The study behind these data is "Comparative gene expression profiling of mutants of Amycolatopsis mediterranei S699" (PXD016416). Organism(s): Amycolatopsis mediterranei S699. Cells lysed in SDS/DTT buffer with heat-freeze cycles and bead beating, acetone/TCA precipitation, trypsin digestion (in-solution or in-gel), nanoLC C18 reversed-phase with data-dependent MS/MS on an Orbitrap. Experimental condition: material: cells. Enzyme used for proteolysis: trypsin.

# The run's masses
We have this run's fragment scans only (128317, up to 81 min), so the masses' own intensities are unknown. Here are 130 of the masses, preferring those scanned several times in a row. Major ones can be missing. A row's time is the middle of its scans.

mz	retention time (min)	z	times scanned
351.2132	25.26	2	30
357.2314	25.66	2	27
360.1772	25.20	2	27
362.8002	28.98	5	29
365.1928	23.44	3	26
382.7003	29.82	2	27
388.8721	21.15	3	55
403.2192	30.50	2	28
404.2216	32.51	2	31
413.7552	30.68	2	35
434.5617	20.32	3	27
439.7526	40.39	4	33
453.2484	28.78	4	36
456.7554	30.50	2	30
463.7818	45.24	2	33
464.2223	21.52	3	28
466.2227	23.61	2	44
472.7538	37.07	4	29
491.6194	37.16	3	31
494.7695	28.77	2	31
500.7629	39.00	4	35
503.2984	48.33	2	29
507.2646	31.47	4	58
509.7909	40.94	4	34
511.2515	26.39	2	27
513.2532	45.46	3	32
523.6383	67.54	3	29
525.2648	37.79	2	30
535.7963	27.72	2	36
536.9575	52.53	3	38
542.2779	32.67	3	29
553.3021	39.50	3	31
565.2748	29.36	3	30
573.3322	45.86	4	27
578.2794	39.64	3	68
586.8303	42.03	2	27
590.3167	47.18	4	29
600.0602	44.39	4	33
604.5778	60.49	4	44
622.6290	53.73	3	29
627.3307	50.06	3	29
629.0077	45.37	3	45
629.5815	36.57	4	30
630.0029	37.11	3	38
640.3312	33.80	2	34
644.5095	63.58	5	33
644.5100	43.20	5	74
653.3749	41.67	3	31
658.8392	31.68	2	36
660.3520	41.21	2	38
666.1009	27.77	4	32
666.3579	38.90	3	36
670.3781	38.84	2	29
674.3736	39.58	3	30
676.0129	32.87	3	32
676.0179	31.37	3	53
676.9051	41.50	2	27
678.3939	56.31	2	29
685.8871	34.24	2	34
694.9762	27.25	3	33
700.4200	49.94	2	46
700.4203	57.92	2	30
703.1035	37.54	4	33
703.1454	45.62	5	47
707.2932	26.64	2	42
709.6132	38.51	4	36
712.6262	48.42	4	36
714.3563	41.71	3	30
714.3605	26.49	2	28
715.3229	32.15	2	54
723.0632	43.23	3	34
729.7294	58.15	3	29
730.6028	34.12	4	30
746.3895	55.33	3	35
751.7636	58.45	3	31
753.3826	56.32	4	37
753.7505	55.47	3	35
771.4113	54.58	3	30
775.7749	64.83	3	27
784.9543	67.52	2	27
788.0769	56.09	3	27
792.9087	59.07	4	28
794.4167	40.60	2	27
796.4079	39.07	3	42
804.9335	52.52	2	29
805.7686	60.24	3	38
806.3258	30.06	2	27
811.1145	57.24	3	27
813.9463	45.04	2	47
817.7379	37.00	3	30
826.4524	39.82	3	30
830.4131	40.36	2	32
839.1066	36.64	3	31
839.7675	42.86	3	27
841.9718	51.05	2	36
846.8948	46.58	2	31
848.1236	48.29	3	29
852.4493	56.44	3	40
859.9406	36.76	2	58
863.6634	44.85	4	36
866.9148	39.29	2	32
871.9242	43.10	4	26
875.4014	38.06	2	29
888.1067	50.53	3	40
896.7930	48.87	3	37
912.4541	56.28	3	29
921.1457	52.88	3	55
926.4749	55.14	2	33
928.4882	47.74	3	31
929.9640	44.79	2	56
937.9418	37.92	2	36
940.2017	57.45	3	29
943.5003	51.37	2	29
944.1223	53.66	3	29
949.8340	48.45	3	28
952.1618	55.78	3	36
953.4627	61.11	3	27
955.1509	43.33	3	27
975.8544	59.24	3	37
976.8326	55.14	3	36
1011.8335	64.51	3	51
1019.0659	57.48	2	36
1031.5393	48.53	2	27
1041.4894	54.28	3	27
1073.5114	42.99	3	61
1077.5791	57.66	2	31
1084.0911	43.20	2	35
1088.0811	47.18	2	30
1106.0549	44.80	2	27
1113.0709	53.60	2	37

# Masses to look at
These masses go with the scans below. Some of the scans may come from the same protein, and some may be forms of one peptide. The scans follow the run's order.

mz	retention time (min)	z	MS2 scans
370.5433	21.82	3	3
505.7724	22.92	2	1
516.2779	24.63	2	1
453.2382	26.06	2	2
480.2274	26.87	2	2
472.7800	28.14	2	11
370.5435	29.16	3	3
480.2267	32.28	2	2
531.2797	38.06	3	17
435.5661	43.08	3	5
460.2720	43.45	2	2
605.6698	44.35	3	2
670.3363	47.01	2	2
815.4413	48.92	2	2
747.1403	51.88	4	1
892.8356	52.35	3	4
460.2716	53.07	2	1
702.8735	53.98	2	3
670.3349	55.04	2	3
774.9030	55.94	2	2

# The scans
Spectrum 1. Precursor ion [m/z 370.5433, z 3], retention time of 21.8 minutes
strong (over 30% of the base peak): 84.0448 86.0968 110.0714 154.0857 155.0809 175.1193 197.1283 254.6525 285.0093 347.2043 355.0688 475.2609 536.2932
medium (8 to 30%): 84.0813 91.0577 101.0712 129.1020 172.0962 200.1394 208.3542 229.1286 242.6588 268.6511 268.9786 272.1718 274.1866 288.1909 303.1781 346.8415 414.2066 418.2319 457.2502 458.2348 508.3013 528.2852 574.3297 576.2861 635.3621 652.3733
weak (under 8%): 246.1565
Shortlist:
#1 LREHVQTAR - 99%
Protein: Pyridoxamine 5'-phosphate oxidase (RAM_03245, A0A9R0NR87)
Assignments:
175.1193: y1
246.1565: y2
347.2043: y3
475.2609: y4
574.3297: y5
536.2932: b4
268.6511: b4^2+
635.3621: b5
229.1286: y2-17
457.2502: y4-18
458.2348: y4-17
508.3013: a4
84.0448: immonium E-18
86.0968: immonium L/I
101.0712: immonium Q
110.0714: immonium H

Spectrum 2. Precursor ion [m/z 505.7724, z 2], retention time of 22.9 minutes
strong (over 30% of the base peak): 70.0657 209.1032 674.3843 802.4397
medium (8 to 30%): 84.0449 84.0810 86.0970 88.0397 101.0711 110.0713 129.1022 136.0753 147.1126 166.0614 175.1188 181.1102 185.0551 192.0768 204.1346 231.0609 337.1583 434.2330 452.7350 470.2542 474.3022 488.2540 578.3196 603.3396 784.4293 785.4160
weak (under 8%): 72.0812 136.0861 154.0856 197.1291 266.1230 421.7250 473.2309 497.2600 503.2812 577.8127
Shortlist:
#1 AHQAELVSR - 99%
Protein: Glyoxalase-like domain-containing protein (RAM_11875, A0A9R0NUG1)
Assignments:
175.1188: y1
474.3022: y4
603.3396: y5
674.3843: y6
802.4397: y7
470.2542: y8^2+
209.1032: b2
337.1583: b3
784.4293: y7-18
785.4160: y7-17
181.1102: a2
497.2600: precursor-17^2+
266.1230: internal HQ
72.0812: immonium V
84.0449: immonium E-18
86.0970: immonium L/I
101.0711: immonium Q
110.0713: immonium H

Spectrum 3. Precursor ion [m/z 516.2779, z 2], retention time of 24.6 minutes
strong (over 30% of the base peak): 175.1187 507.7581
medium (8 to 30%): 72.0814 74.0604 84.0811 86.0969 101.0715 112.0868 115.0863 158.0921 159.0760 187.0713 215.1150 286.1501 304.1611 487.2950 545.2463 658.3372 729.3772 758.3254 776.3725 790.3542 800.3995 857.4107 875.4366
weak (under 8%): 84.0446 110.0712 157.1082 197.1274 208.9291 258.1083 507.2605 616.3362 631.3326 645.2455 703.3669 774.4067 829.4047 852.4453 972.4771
Shortlist:
#1 RVC(cam)ELAAGR - 90%
Protein: 5-oxoprolinase subunit A (pxpA, A0A9R0P6F2)
Assignments:
175.1187: y1
487.2950: y5
616.3362: y6
776.3725: y7
875.4366: y8
545.2463: b4
658.3372: b5
729.3772: b6
800.3995: b7
157.1082: y1-18
158.0921: y1-17
215.1150: y2-17
286.1501: y3-17
507.2605: precursor-18^2+
507.7581: precursor-17^2+
72.0814: immonium V
84.0446: immonium E-18
86.0969: immonium L/I
112.0868: immonium R-17

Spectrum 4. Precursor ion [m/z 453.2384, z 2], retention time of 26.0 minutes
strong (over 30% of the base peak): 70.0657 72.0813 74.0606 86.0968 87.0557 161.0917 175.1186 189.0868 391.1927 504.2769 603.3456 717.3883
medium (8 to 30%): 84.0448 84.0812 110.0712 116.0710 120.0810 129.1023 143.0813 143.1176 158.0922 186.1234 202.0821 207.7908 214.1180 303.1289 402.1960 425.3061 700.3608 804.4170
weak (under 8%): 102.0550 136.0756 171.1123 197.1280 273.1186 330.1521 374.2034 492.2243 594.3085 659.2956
Shortlist:
#1 TSNVLTDR - 99%
Protein: Pyridoxamine 5'-phosphate oxidase (RAM_03245, A0A9R0NR87)
Assignments:
175.1186: y1
391.1927: y3
504.2769: y4
603.3456: y5
717.3883: y6
804.4170: y7
189.0868: b2
303.1289: b3
402.1960: b4
158.0922: y1-17
273.1186: y2-17
700.3608: y6-17
74.0606: a1
161.0917: a2
374.2034: a4
186.1234: internal NV-28
202.0821: internal SN
214.1180: internal NV
72.0813: immonium V
86.0968: immonium L/I
87.0557: immonium N

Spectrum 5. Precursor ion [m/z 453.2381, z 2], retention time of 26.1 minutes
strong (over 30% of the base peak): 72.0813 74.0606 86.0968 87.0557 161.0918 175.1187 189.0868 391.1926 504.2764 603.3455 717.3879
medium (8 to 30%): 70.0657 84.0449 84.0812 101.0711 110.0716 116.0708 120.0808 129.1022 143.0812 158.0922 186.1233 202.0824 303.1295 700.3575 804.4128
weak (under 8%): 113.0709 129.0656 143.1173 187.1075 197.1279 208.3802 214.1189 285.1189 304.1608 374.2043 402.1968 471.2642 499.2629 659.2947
Same precursor as scan 4 and at about the same time. Recurring here: scan 4's b3, b4, y1, y3, y4, y5, y6 and y7.
Shortlist:
#1 TSNVLTDR - 99%
Protein: Pyridoxamine 5'-phosphate oxidase (RAM_03245, A0A9R0NR87)
Assignments:
175.1187: y1
391.1926: y3
504.2764: y4
603.3455: y5
717.3879: y6
804.4128: y7
189.0868: b2
303.1295: b3
402.1968: b4
158.0922: y1-17
700.3575: y6-17
285.1189: b3-18
74.0606: a1
161.0918: a2
374.2043: a4
186.1233: internal NV-28
202.0824: internal SN
214.1189: internal NV
72.0813: immonium V
86.0968: immonium L/I
87.0557: immonium N

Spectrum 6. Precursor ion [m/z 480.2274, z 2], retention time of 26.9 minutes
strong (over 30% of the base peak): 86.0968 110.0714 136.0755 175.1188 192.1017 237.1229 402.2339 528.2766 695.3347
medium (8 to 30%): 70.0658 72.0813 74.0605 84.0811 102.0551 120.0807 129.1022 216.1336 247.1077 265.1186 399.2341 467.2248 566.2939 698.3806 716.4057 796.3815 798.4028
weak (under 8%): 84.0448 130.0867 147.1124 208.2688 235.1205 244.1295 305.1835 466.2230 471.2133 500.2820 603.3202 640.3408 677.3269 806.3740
Shortlist:
#1 YTEVYER - 99%
Protein: Phosphoribosylaminoimidazole-succinocarboxamide synthase (purC, A0A9R0NU59)
Assignments:
175.1188: y1
467.2248: y3
566.2939: y4
695.3347: y5
796.3815: y6
265.1186: b2
677.3269: y5-18
247.1077: b2-18
237.1229: a2
72.0813: immonium V
74.0605: immonium T
84.0448: immonium E-18
102.0551: immonium E
136.0755: immonium Y
Probable second peptide in the scan: RLEELGTTHPGTK/3 at m/z 480.26, with y1 147.1124, y3 305.1835, b3 399.2341, y4 402.2339, b4 528.2766, y6 640.3408, b6 698.3806

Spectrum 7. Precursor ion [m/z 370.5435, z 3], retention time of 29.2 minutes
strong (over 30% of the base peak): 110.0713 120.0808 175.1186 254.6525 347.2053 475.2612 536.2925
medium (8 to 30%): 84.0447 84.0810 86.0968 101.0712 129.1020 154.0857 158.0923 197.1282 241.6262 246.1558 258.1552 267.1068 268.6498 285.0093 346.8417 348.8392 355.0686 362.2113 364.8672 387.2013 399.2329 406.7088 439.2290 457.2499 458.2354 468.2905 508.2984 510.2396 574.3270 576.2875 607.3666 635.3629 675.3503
The same precursor as scan 1, but 7 min later. Shared peaks include that scan's b4, b4^2+, b5, y1, y2, y3, y4 and y5.
Shortlist:
#1 LREHVQTAR - 99%
Protein: Pyridoxamine 5'-phosphate oxidase (RAM_03245, A0A9R0NR87)
Assignments:
175.1186: y1
246.1558: y2
347.2053: y3
475.2612: y4
574.3270: y5
399.2329: b3
536.2925: b4
268.6498: b4^2+
635.3629: b5
158.0923: y1-17
457.2499: y4-18
458.2354: y4-17
508.2984: a4
607.3666: a5
364.8672: precursor-17^3+
267.1068: internal EH
84.0447: immonium E-18
86.0968: immonium L/I
101.0712: immonium Q
110.0713: immonium H

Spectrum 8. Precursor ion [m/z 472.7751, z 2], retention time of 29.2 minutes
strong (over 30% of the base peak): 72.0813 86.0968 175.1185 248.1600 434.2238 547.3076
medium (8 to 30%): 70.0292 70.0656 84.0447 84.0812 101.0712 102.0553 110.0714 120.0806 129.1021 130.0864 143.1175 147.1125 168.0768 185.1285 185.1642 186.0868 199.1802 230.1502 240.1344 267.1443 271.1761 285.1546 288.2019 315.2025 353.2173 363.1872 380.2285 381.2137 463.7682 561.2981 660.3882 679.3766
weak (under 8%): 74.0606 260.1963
Shortlist:
#1 QGVIIADTK - 99%
Protein: Phosphoribosylaminoimidazole-succinocarboxamide synthase (purC, A0A9R0NU59)
Assignments:
147.1125: y1
248.1600: y2
363.1872: y3
434.2238: y4
547.3076: y5
660.3882: y6
186.0868: b2
285.1546: b3
129.1021: y1-18
130.0864: y1-17
230.1502: y2-18
168.0768: b2-18
267.1443: b3-18
381.2137: b4-17
679.3766: b7-18
101.0712: a1
463.7682: precursor-18^2+
185.1285: internal IA
72.0813: immonium V
74.0606: immonium T
84.0447: immonium Q-17
84.0812: immonium K-17
86.0968: immonium L/I

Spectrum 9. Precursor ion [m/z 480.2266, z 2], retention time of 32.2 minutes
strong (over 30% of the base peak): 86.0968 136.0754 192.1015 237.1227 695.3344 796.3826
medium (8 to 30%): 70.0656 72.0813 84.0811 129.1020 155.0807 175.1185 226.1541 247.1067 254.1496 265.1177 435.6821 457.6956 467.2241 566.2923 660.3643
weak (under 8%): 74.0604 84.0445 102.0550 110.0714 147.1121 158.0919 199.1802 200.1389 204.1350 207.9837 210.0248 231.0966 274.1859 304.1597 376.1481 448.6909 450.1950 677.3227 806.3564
The same precursor as scan 6, but 5 min later. Shared peaks include scan 6's b2, y1, y3, y4, y5 and y6.
Shortlist:
#1 YTEVYER - 99%
Protein: Phosphoribosylaminoimidazole-succinocarboxamide synthase (purC, A0A9R0NU59)
Assignments:
175.1185: y1
304.1597: y2
467.2241: y3
566.2923: y4
695.3344: y5
796.3826: y6
265.1177: b2
158.0919: y1-17
450.1950: y3-17
677.3227: y5-18
247.1067: b2-18
376.1481: b3-18
237.1227: a2
231.0966: internal TE
72.0813: immonium V
74.0604: immonium T
84.0445: immonium E-18
102.0550: immonium E
136.0754: immonium Y

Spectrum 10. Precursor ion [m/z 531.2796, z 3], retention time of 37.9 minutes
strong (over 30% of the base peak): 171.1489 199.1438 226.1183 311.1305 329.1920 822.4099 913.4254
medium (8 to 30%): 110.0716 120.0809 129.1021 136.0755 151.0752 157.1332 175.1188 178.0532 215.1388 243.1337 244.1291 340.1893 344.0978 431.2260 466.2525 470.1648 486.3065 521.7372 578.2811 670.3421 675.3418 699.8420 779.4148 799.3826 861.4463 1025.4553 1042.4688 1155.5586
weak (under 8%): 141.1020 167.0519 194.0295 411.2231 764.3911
Shortlist: unidentified

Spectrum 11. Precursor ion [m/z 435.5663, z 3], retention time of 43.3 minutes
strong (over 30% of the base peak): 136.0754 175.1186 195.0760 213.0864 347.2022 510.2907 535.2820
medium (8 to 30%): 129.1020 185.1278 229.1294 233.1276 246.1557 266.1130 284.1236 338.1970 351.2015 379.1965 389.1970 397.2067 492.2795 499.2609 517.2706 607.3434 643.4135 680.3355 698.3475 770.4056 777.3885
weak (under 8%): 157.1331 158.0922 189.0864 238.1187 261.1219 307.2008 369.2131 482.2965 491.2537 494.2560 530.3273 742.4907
Shortlist: none found

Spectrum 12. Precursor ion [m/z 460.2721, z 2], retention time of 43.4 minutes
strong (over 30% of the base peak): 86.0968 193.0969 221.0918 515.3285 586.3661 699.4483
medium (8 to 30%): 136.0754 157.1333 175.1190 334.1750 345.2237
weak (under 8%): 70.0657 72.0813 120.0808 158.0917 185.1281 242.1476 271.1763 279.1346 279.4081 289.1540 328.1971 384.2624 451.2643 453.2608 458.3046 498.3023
Shortlist:
#1 GYLAGLGLR - 99%
Protein: Phosphoribosylaminoimidazole-succinocarboxamide synthase (purC, A0A9R0NU59)
Assignments:
175.1190: y1
345.2237: y3
458.3046: y4
515.3285: y5
586.3661: y6
699.4483: y7
221.0918: b2
334.1750: b3
158.0917: y1-17
271.1763: y2-17
328.1971: y3-17
498.3023: y5-17
193.0969: a2
451.2643: precursor-18^2+
157.1333: internal LA-28
185.1281: internal LA
242.1476: internal LAG
86.0968: immonium L/I
136.0754: immonium Y

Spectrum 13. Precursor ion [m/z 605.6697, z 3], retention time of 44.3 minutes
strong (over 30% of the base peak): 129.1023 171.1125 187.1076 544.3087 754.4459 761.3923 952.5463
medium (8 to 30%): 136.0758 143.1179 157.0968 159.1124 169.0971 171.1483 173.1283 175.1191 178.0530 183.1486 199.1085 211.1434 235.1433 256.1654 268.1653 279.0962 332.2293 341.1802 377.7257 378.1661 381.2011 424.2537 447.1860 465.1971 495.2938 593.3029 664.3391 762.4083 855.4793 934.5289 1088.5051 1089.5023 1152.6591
Shortlist:
#1 VSVYDVSLPTPIPDKGK - 90%
Protein: Phosphoribosylaminoimidazole-succinocarboxamide synthase (purC, A0A9R0NU59)
Assignments:
332.2293: y3
544.3087: y5
754.4459: y7
377.7257: y7^2+
952.5463: y9
1152.6591: y11
187.1076: b2
129.1023: y1-18
934.5289: y9-18
169.0971: b2-18
268.1653: b3-18
159.1124: a2
171.1125: internal PT-28
183.1486: internal LP-28
199.1085: internal PT
211.1434: internal LP
279.0962: internal YD
341.1802: internal PDK
378.1661: internal VYD
465.1971: internal SVYD
136.0758: immonium Y

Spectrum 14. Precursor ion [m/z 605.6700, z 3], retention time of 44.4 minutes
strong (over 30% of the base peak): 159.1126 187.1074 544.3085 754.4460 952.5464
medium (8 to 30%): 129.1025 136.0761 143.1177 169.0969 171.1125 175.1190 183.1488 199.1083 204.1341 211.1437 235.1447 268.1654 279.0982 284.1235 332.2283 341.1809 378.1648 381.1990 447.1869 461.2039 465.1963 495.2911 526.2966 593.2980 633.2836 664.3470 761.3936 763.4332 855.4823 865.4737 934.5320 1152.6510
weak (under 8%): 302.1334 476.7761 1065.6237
The same precursor as scan 13 and at about the same time. Shared peaks include scan 13's b2, y3, y5, y7, y9 and y11.
Shortlist:
#1 VSVYDVSLPTPIPDKGK - 99%
Protein: Phosphoribosylaminoimidazole-succinocarboxamide synthase (purC, A0A9R0NU59)
Assignments:
204.1341: y2
332.2283: y3
544.3085: y5
754.4460: y7
952.5464: y9
476.7761: y9^2+
1065.6237: y10
1152.6510: y11
187.1074: b2
129.1025: y1-18
526.2966: y5-18
934.5320: y9-18
169.0969: b2-18
268.1654: b3-18
159.1126: a2
171.1125: internal PT-28
183.1488: internal LP-28
199.1083: internal PT
211.1437: internal LP
279.0982: internal YD
284.1235: internal DVS-18
302.1334: internal DVS
341.1809: internal PDK
378.1648: internal VYD
465.1963: internal SVYD
136.0761: immonium Y

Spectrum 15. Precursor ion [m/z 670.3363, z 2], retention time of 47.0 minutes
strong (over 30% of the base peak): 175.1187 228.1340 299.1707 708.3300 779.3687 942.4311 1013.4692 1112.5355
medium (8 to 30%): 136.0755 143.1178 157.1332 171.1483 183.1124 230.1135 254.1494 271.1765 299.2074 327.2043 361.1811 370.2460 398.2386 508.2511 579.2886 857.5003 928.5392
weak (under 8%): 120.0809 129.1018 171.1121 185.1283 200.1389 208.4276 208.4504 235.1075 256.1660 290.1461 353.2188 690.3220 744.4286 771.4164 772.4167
Shortlist:
#1 AGVVAYAEAFADR - 99%
Protein: 5-oxoprolinase subunit A (pxpA, A0A9R0P6F2)
Assignments:
175.1187: y1
290.1461: y2
361.1811: y3
508.2511: y4
579.2886: y5
708.3300: y6
779.3687: y7
942.4311: y8
1013.4692: y9
1112.5355: y10
228.1340: b3
327.2043: b4
398.2386: b5
690.3220: y6-18
200.1389: a3
299.2074: a4
370.2460: a5
143.1178: internal VA-28
171.1121: internal VA
235.1075: internal AY
256.1660: internal GVV
120.0809: immonium F
136.0755: immonium Y

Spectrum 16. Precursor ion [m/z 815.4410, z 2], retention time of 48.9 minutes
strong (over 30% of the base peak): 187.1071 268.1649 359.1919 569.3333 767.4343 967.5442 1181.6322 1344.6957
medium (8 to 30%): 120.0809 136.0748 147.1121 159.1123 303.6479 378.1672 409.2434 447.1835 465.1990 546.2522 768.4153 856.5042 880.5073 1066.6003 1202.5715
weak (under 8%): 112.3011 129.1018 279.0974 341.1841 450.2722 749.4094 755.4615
Compared with scan 13, the neutral mass is about 185.12 Da lighter. Shared peaks include scan 13's b2. Moved by the same mass: scan 13's y3 to 147.1121 (y1 here), y5 to 359.1919 (y3 here), y7 to 569.3333 (y5 here), y9 to 767.4343 (y7 here), y11 to 967.5442 (y9 here).
Shortlist:
#1 VSVYDVSLPTPIPDK - 99%
Protein: Phosphoribosylaminoimidazole-succinocarboxamide synthase (purC, A0A9R0NU59)
Assignments:
147.1121: y1
359.1919: y3
569.3333: y5
767.4343: y7
880.5073: y8
967.5442: y9
1066.6003: y10
1181.6322: y11
1344.6957: y12
187.1071: b2
129.1018: y1-18
341.1841: y3-18
749.4094: y7-18
268.1649: b3-18
546.2522: b5-18
159.1123: a2
279.0974: internal YD
378.1672: internal VYD
409.2434: internal LPTP
465.1990: internal SVYD
136.0748: immonium Y

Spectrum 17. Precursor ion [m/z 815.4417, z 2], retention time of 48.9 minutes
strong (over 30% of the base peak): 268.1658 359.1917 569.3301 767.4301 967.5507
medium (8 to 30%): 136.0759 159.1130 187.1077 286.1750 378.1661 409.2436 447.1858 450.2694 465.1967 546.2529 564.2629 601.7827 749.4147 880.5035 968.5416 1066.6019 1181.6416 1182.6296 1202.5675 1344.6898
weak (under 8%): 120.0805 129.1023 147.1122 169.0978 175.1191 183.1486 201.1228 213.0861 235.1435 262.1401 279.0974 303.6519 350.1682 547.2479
The same precursor as scan 16 and at about the same time. The peaks in common include that scan's y3, y5, y7, y8, y9, y10, y11 and y12.
Shortlist:
#1 VSVYDVSLPTPIPDK - 99%
Protein: Phosphoribosylaminoimidazole-succinocarboxamide synthase (purC, A0A9R0NU59)
Assignments:
147.1122: y1
262.1401: y2
359.1917: y3
569.3301: y5
767.4301: y7
880.5035: y8
967.5507: y9
1066.6019: y10
1181.6416: y11
1344.6898: y12
187.1077: b2
286.1750: b3
564.2629: b5
129.1023: y1-18
749.4147: y7-18
169.0978: b2-18
268.1658: b3-18
546.2529: b5-18
159.1130: a2
201.1228: internal SL
213.0861: internal PD
279.0974: internal YD
350.1682: internal SVY
378.1661: internal VYD
409.2436: internal LPTP
465.1967: internal SVYD
136.0759: immonium Y

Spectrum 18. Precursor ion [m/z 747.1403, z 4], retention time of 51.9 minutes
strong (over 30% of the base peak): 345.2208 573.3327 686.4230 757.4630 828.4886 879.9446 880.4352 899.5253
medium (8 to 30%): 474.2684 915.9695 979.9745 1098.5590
Shortlist:
#1 VTYVKPHGALYNTAAGDAEQAAAIVEGLR - 90%
Protein: 5-oxoprolinase subunit A (pxpA, A0A9R0P6F2)
Assignments:
345.2208: y3
474.2684: y4
573.3327: y5
686.4230: y6
757.4630: y7
828.4886: y8
899.5253: y9
879.9446: b17^2+
979.9745: b19^2+

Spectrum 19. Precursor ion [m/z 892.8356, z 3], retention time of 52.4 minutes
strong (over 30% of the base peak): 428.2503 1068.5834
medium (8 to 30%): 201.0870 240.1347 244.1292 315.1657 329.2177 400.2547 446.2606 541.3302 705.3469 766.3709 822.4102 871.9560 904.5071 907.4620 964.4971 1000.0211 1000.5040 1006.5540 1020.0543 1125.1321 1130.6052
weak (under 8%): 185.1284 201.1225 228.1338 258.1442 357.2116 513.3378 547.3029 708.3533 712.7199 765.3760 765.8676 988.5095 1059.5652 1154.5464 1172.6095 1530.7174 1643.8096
Shortlist:
#1 ISGVALPPGLVEGDKLPEPIFTPTTK - 90%
Protein: Phosphoribosylaminoimidazole-succinocarboxamide synthase (purC, A0A9R0NU59)
Assignments:
446.2606: y4
547.3029: y5
904.5071: y8
1130.6052: y10
1020.0543: y19^2+
1068.5834: y20^2+
1125.1321: y21^2+
201.1225: b2
258.1442: b3
357.2116: b4
428.2503: b5
541.3302: b6
1059.5652: y20-18^2+
240.1347: b3-18
329.2177: a4
400.2547: a5
513.3378: a6
185.1284: internal AL
228.1338: internal GVA
244.1292: internal DK
315.1657: internal SGVA

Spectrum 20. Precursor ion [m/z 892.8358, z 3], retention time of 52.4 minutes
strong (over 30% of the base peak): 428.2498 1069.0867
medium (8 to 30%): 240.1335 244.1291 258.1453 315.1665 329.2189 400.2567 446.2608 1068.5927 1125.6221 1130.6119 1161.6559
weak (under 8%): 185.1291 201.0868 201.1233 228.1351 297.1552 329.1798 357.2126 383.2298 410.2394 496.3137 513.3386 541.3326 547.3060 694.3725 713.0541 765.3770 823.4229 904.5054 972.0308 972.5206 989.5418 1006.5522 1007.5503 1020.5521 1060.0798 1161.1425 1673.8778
Same precursor as scan 19 and at about the same time. The peaks in common include scan 19's b4, b5, b6, y4, y5, y8, y10 and y20^2+.
Shortlist:
#1 ISGVALPPGLVEGDKLPEPIFTPTTK - 90%
Protein: Phosphoribosylaminoimidazole-succinocarboxamide synthase (purC, A0A9R0NU59)
Assignments:
446.2608: y4
547.3060: y5
694.3725: y6
904.5054: y8
1130.6119: y10
1068.5927: y20^2+
201.1233: b2
258.1453: b3
357.2126: b4
428.2498: b5
541.3326: b6
1060.0798: y20-17^2+
240.1335: b3-18
410.2394: b5-18
329.2189: a4
400.2567: a5
513.3386: a6
228.1351: internal GVA
244.1291: internal SGV
315.1665: internal SGVA

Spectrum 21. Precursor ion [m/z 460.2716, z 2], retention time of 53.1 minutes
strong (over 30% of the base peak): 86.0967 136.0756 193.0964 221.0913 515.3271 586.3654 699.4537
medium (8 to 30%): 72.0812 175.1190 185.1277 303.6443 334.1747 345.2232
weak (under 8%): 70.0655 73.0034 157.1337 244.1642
Same precursor as scan 12, but 10 min later. The peaks in common include scan 12's b2, b3, y1, y3, y5, y6 and y7.
Shortlist:
#1 GYLAGLGLR - 99%
Protein: Phosphoribosylaminoimidazole-succinocarboxamide synthase (purC, A0A9R0NU59)
Assignments:
175.1190: y1
345.2232: y3
515.3271: y5
586.3654: y6
699.4537: y7
221.0913: b2
334.1747: b3
193.0964: a2
157.1337: internal LA-28
185.1277: internal LA
86.0967: immonium L/I
136.0756: immonium Y

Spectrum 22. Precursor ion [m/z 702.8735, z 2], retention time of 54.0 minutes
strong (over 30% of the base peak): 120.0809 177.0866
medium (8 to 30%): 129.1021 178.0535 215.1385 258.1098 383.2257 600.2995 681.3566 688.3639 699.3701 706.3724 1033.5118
Shortlist:
#1 AGLTAADVPLTAFTG - 60%
Protein: 5-oxoprolinase subunit A (pxpA, A0A9R0P6F2), if the peptide is right
Assignments:
177.0866: y2
706.3724: y7
600.2995: b7
699.3701: b8
688.3639: y7-18
681.3566: b8-18
215.1385: internal LT
258.1098: internal AAD
383.2257: internal PLTA
120.0809: immonium F

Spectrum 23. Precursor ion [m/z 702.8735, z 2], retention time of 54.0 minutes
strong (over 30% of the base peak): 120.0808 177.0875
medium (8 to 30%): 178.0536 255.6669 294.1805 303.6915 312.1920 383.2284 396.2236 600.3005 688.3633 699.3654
Shortlist:
#1 AGLTAADVPLTAFTG - 60%
Protein: 5-oxoprolinase subunit A (pxpA, A0A9R0P6F2), if the peptide is right
Assignments:
177.0875: y2
600.3005: b7
699.3654: b8
688.3633: y7-18
396.2236: b5-18
294.1805: internal PLT-18
312.1920: internal PLT
383.2284: internal PLTA
120.0808: immonium F

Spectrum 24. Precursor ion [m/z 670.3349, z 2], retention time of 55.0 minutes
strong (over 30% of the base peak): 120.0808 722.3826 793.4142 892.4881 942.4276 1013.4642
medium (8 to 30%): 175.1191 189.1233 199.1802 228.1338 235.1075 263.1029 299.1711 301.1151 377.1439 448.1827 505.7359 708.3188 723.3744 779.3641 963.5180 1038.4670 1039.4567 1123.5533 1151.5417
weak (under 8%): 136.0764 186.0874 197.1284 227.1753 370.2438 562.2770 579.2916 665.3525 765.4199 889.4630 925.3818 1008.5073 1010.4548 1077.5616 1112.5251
The same precursor as scan 15, but 8 min later. Shared peaks include that scan's b3, y1, y5, y6, y7, y8, y9 and y10.
Shortlist:
#1 AGVVAYAEAFADR - 99%
Protein: 5-oxoprolinase subunit A (pxpA, A0A9R0P6F2)
Assignments:
175.1191: y1
579.2916: y5
708.3188: y6
779.3641: y7
942.4276: y8
1013.4642: y9
1112.5251: y10
228.1338: b3
120.0808: immonium F
136.0764: immonium Y

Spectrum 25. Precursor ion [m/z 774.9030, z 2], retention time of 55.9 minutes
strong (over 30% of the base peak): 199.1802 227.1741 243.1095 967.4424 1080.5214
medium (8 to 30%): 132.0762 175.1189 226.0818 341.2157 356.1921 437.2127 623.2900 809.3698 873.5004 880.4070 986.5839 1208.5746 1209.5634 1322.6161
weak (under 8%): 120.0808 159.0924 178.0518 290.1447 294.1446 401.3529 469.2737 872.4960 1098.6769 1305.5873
Shortlist:
#1 LLNQLSAWWFDR - 99%
Protein: Phosphoribosylaminoimidazole-succinocarboxamide synthase (purC, A0A9R0NU59)
Assignments:
175.1189: y1
290.1447: y2
437.2127: y3
623.2900: y4
809.3698: y5
880.4070: y6
967.4424: y7
1080.5214: y8
1208.5746: y9
1322.6161: y10
227.1741: b2
341.2157: b3
469.2737: b4
1305.5873: y10-17
199.1802: a2
243.1095: internal NQ
356.1921: internal LNQ
120.0808: immonium F
159.0924: immonium W

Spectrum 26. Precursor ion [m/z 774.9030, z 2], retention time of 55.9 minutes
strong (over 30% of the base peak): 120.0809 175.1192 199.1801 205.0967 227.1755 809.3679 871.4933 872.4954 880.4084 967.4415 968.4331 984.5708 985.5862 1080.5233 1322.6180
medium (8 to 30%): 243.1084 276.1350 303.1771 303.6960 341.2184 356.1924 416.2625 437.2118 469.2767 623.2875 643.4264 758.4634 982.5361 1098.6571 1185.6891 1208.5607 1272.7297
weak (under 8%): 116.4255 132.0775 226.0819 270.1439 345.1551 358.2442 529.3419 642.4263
Same precursor as scan 25 and at about the same time. The peaks in common include scan 25's y3, y4, y5, y6, y7, y8, y9 and y10.
Shortlist:
#1 LLNQLSAWWFDR - 99%
Protein: Phosphoribosylaminoimidazole-succinocarboxamide synthase (purC, A0A9R0NU59)
Assignments:
175.1192: y1
437.2118: y3
623.2875: y4
809.3679: y5
880.4084: y6
967.4415: y7
1080.5233: y8
1208.5607: y9
1322.6180: y10
227.1755: b2
341.2184: b3
469.2767: b4
199.1801: a2
243.1084: internal NQ
345.1551: internal SAW
356.1924: internal LNQ
120.0809: immonium F
Probable second peptide in the scan: FGASSLLNDLLLQR/2 at m/z 773.93, with b2 205.0967, b3 276.1350, y2 303.1771, y3 416.2625, y4 529.3419, y5 642.4263, y7 871.4933

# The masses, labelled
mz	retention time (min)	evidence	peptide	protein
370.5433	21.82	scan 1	LREHVQTAR	Pyridoxamine 5'-phosphate oxidase (A0A9R0NR87)
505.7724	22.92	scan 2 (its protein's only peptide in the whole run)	AHQAELVSR	Glyoxalase-like domain-containing protein (A0A9R0NUG1) (rests on one peptide)
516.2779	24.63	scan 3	RVC(cam)ELAAGR	pxpA
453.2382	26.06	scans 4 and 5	TSNVLTDR	Pyridoxamine 5'-phosphate oxidase (A0A9R0NR87)
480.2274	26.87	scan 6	YTEVYER	purC
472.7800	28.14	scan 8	QGVIIADTK	purC
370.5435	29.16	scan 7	LREHVQTAR	Pyridoxamine 5'-phosphate oxidase (A0A9R0NR87)
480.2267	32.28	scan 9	YTEVYER	purC
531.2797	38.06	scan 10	unknown	-
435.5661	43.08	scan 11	unknown	-
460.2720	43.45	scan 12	GYLAGLGLR	purC
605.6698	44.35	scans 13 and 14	VSVYDVSLPTPIPDKGK	purC
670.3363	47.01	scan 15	AGVVAYAEAFADR	pxpA
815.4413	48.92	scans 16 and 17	VSVYDVSLPTPIPDK	purC
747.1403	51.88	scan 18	VTYVKPHGALYNTAAGDAEQAAAIVEGLR	pxpA
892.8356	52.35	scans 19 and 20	ISGVALPPGLVEGDKLPEPIFTPTTK	purC
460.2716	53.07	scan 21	GYLAGLGLR	purC
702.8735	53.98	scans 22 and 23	AGLTAADVPLTAFTG (uncertain)	pxpA, if the peptide is right
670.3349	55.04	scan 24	AGVVAYAEAFADR	pxpA
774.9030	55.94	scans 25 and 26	LLNQLSAWWFDR	purC

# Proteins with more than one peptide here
- Scans 1, 4, 5 and 7: 2 peptides of Pyridoxamine 5'-phosphate oxidase (RAM_03245, A0A9R0NR87). These scans cover residues 140-147 and 152-160 of its 166 residues.
- Scans 3, 15, 18 and 24: 3 peptides of 5-oxoprolinase subunit A (pxpA, A0A9R0P6F2). These scans cover residues 45-53, 103-131 and 154-166 of its 250 residues. Scans 22 and 23 may belong here too.
- Scans 6, 8, 9, 12, 13, 14, 16, 17, 19, 20, 21, 25 and 26: 7 peptides of Phosphoribosylaminoimidazole-succinocarboxamide synthase (purC, A0A9R0NU59). These scans cover residues 28-56, 96-104, 112-137, 182-190 and 265-271 of its 280 residues.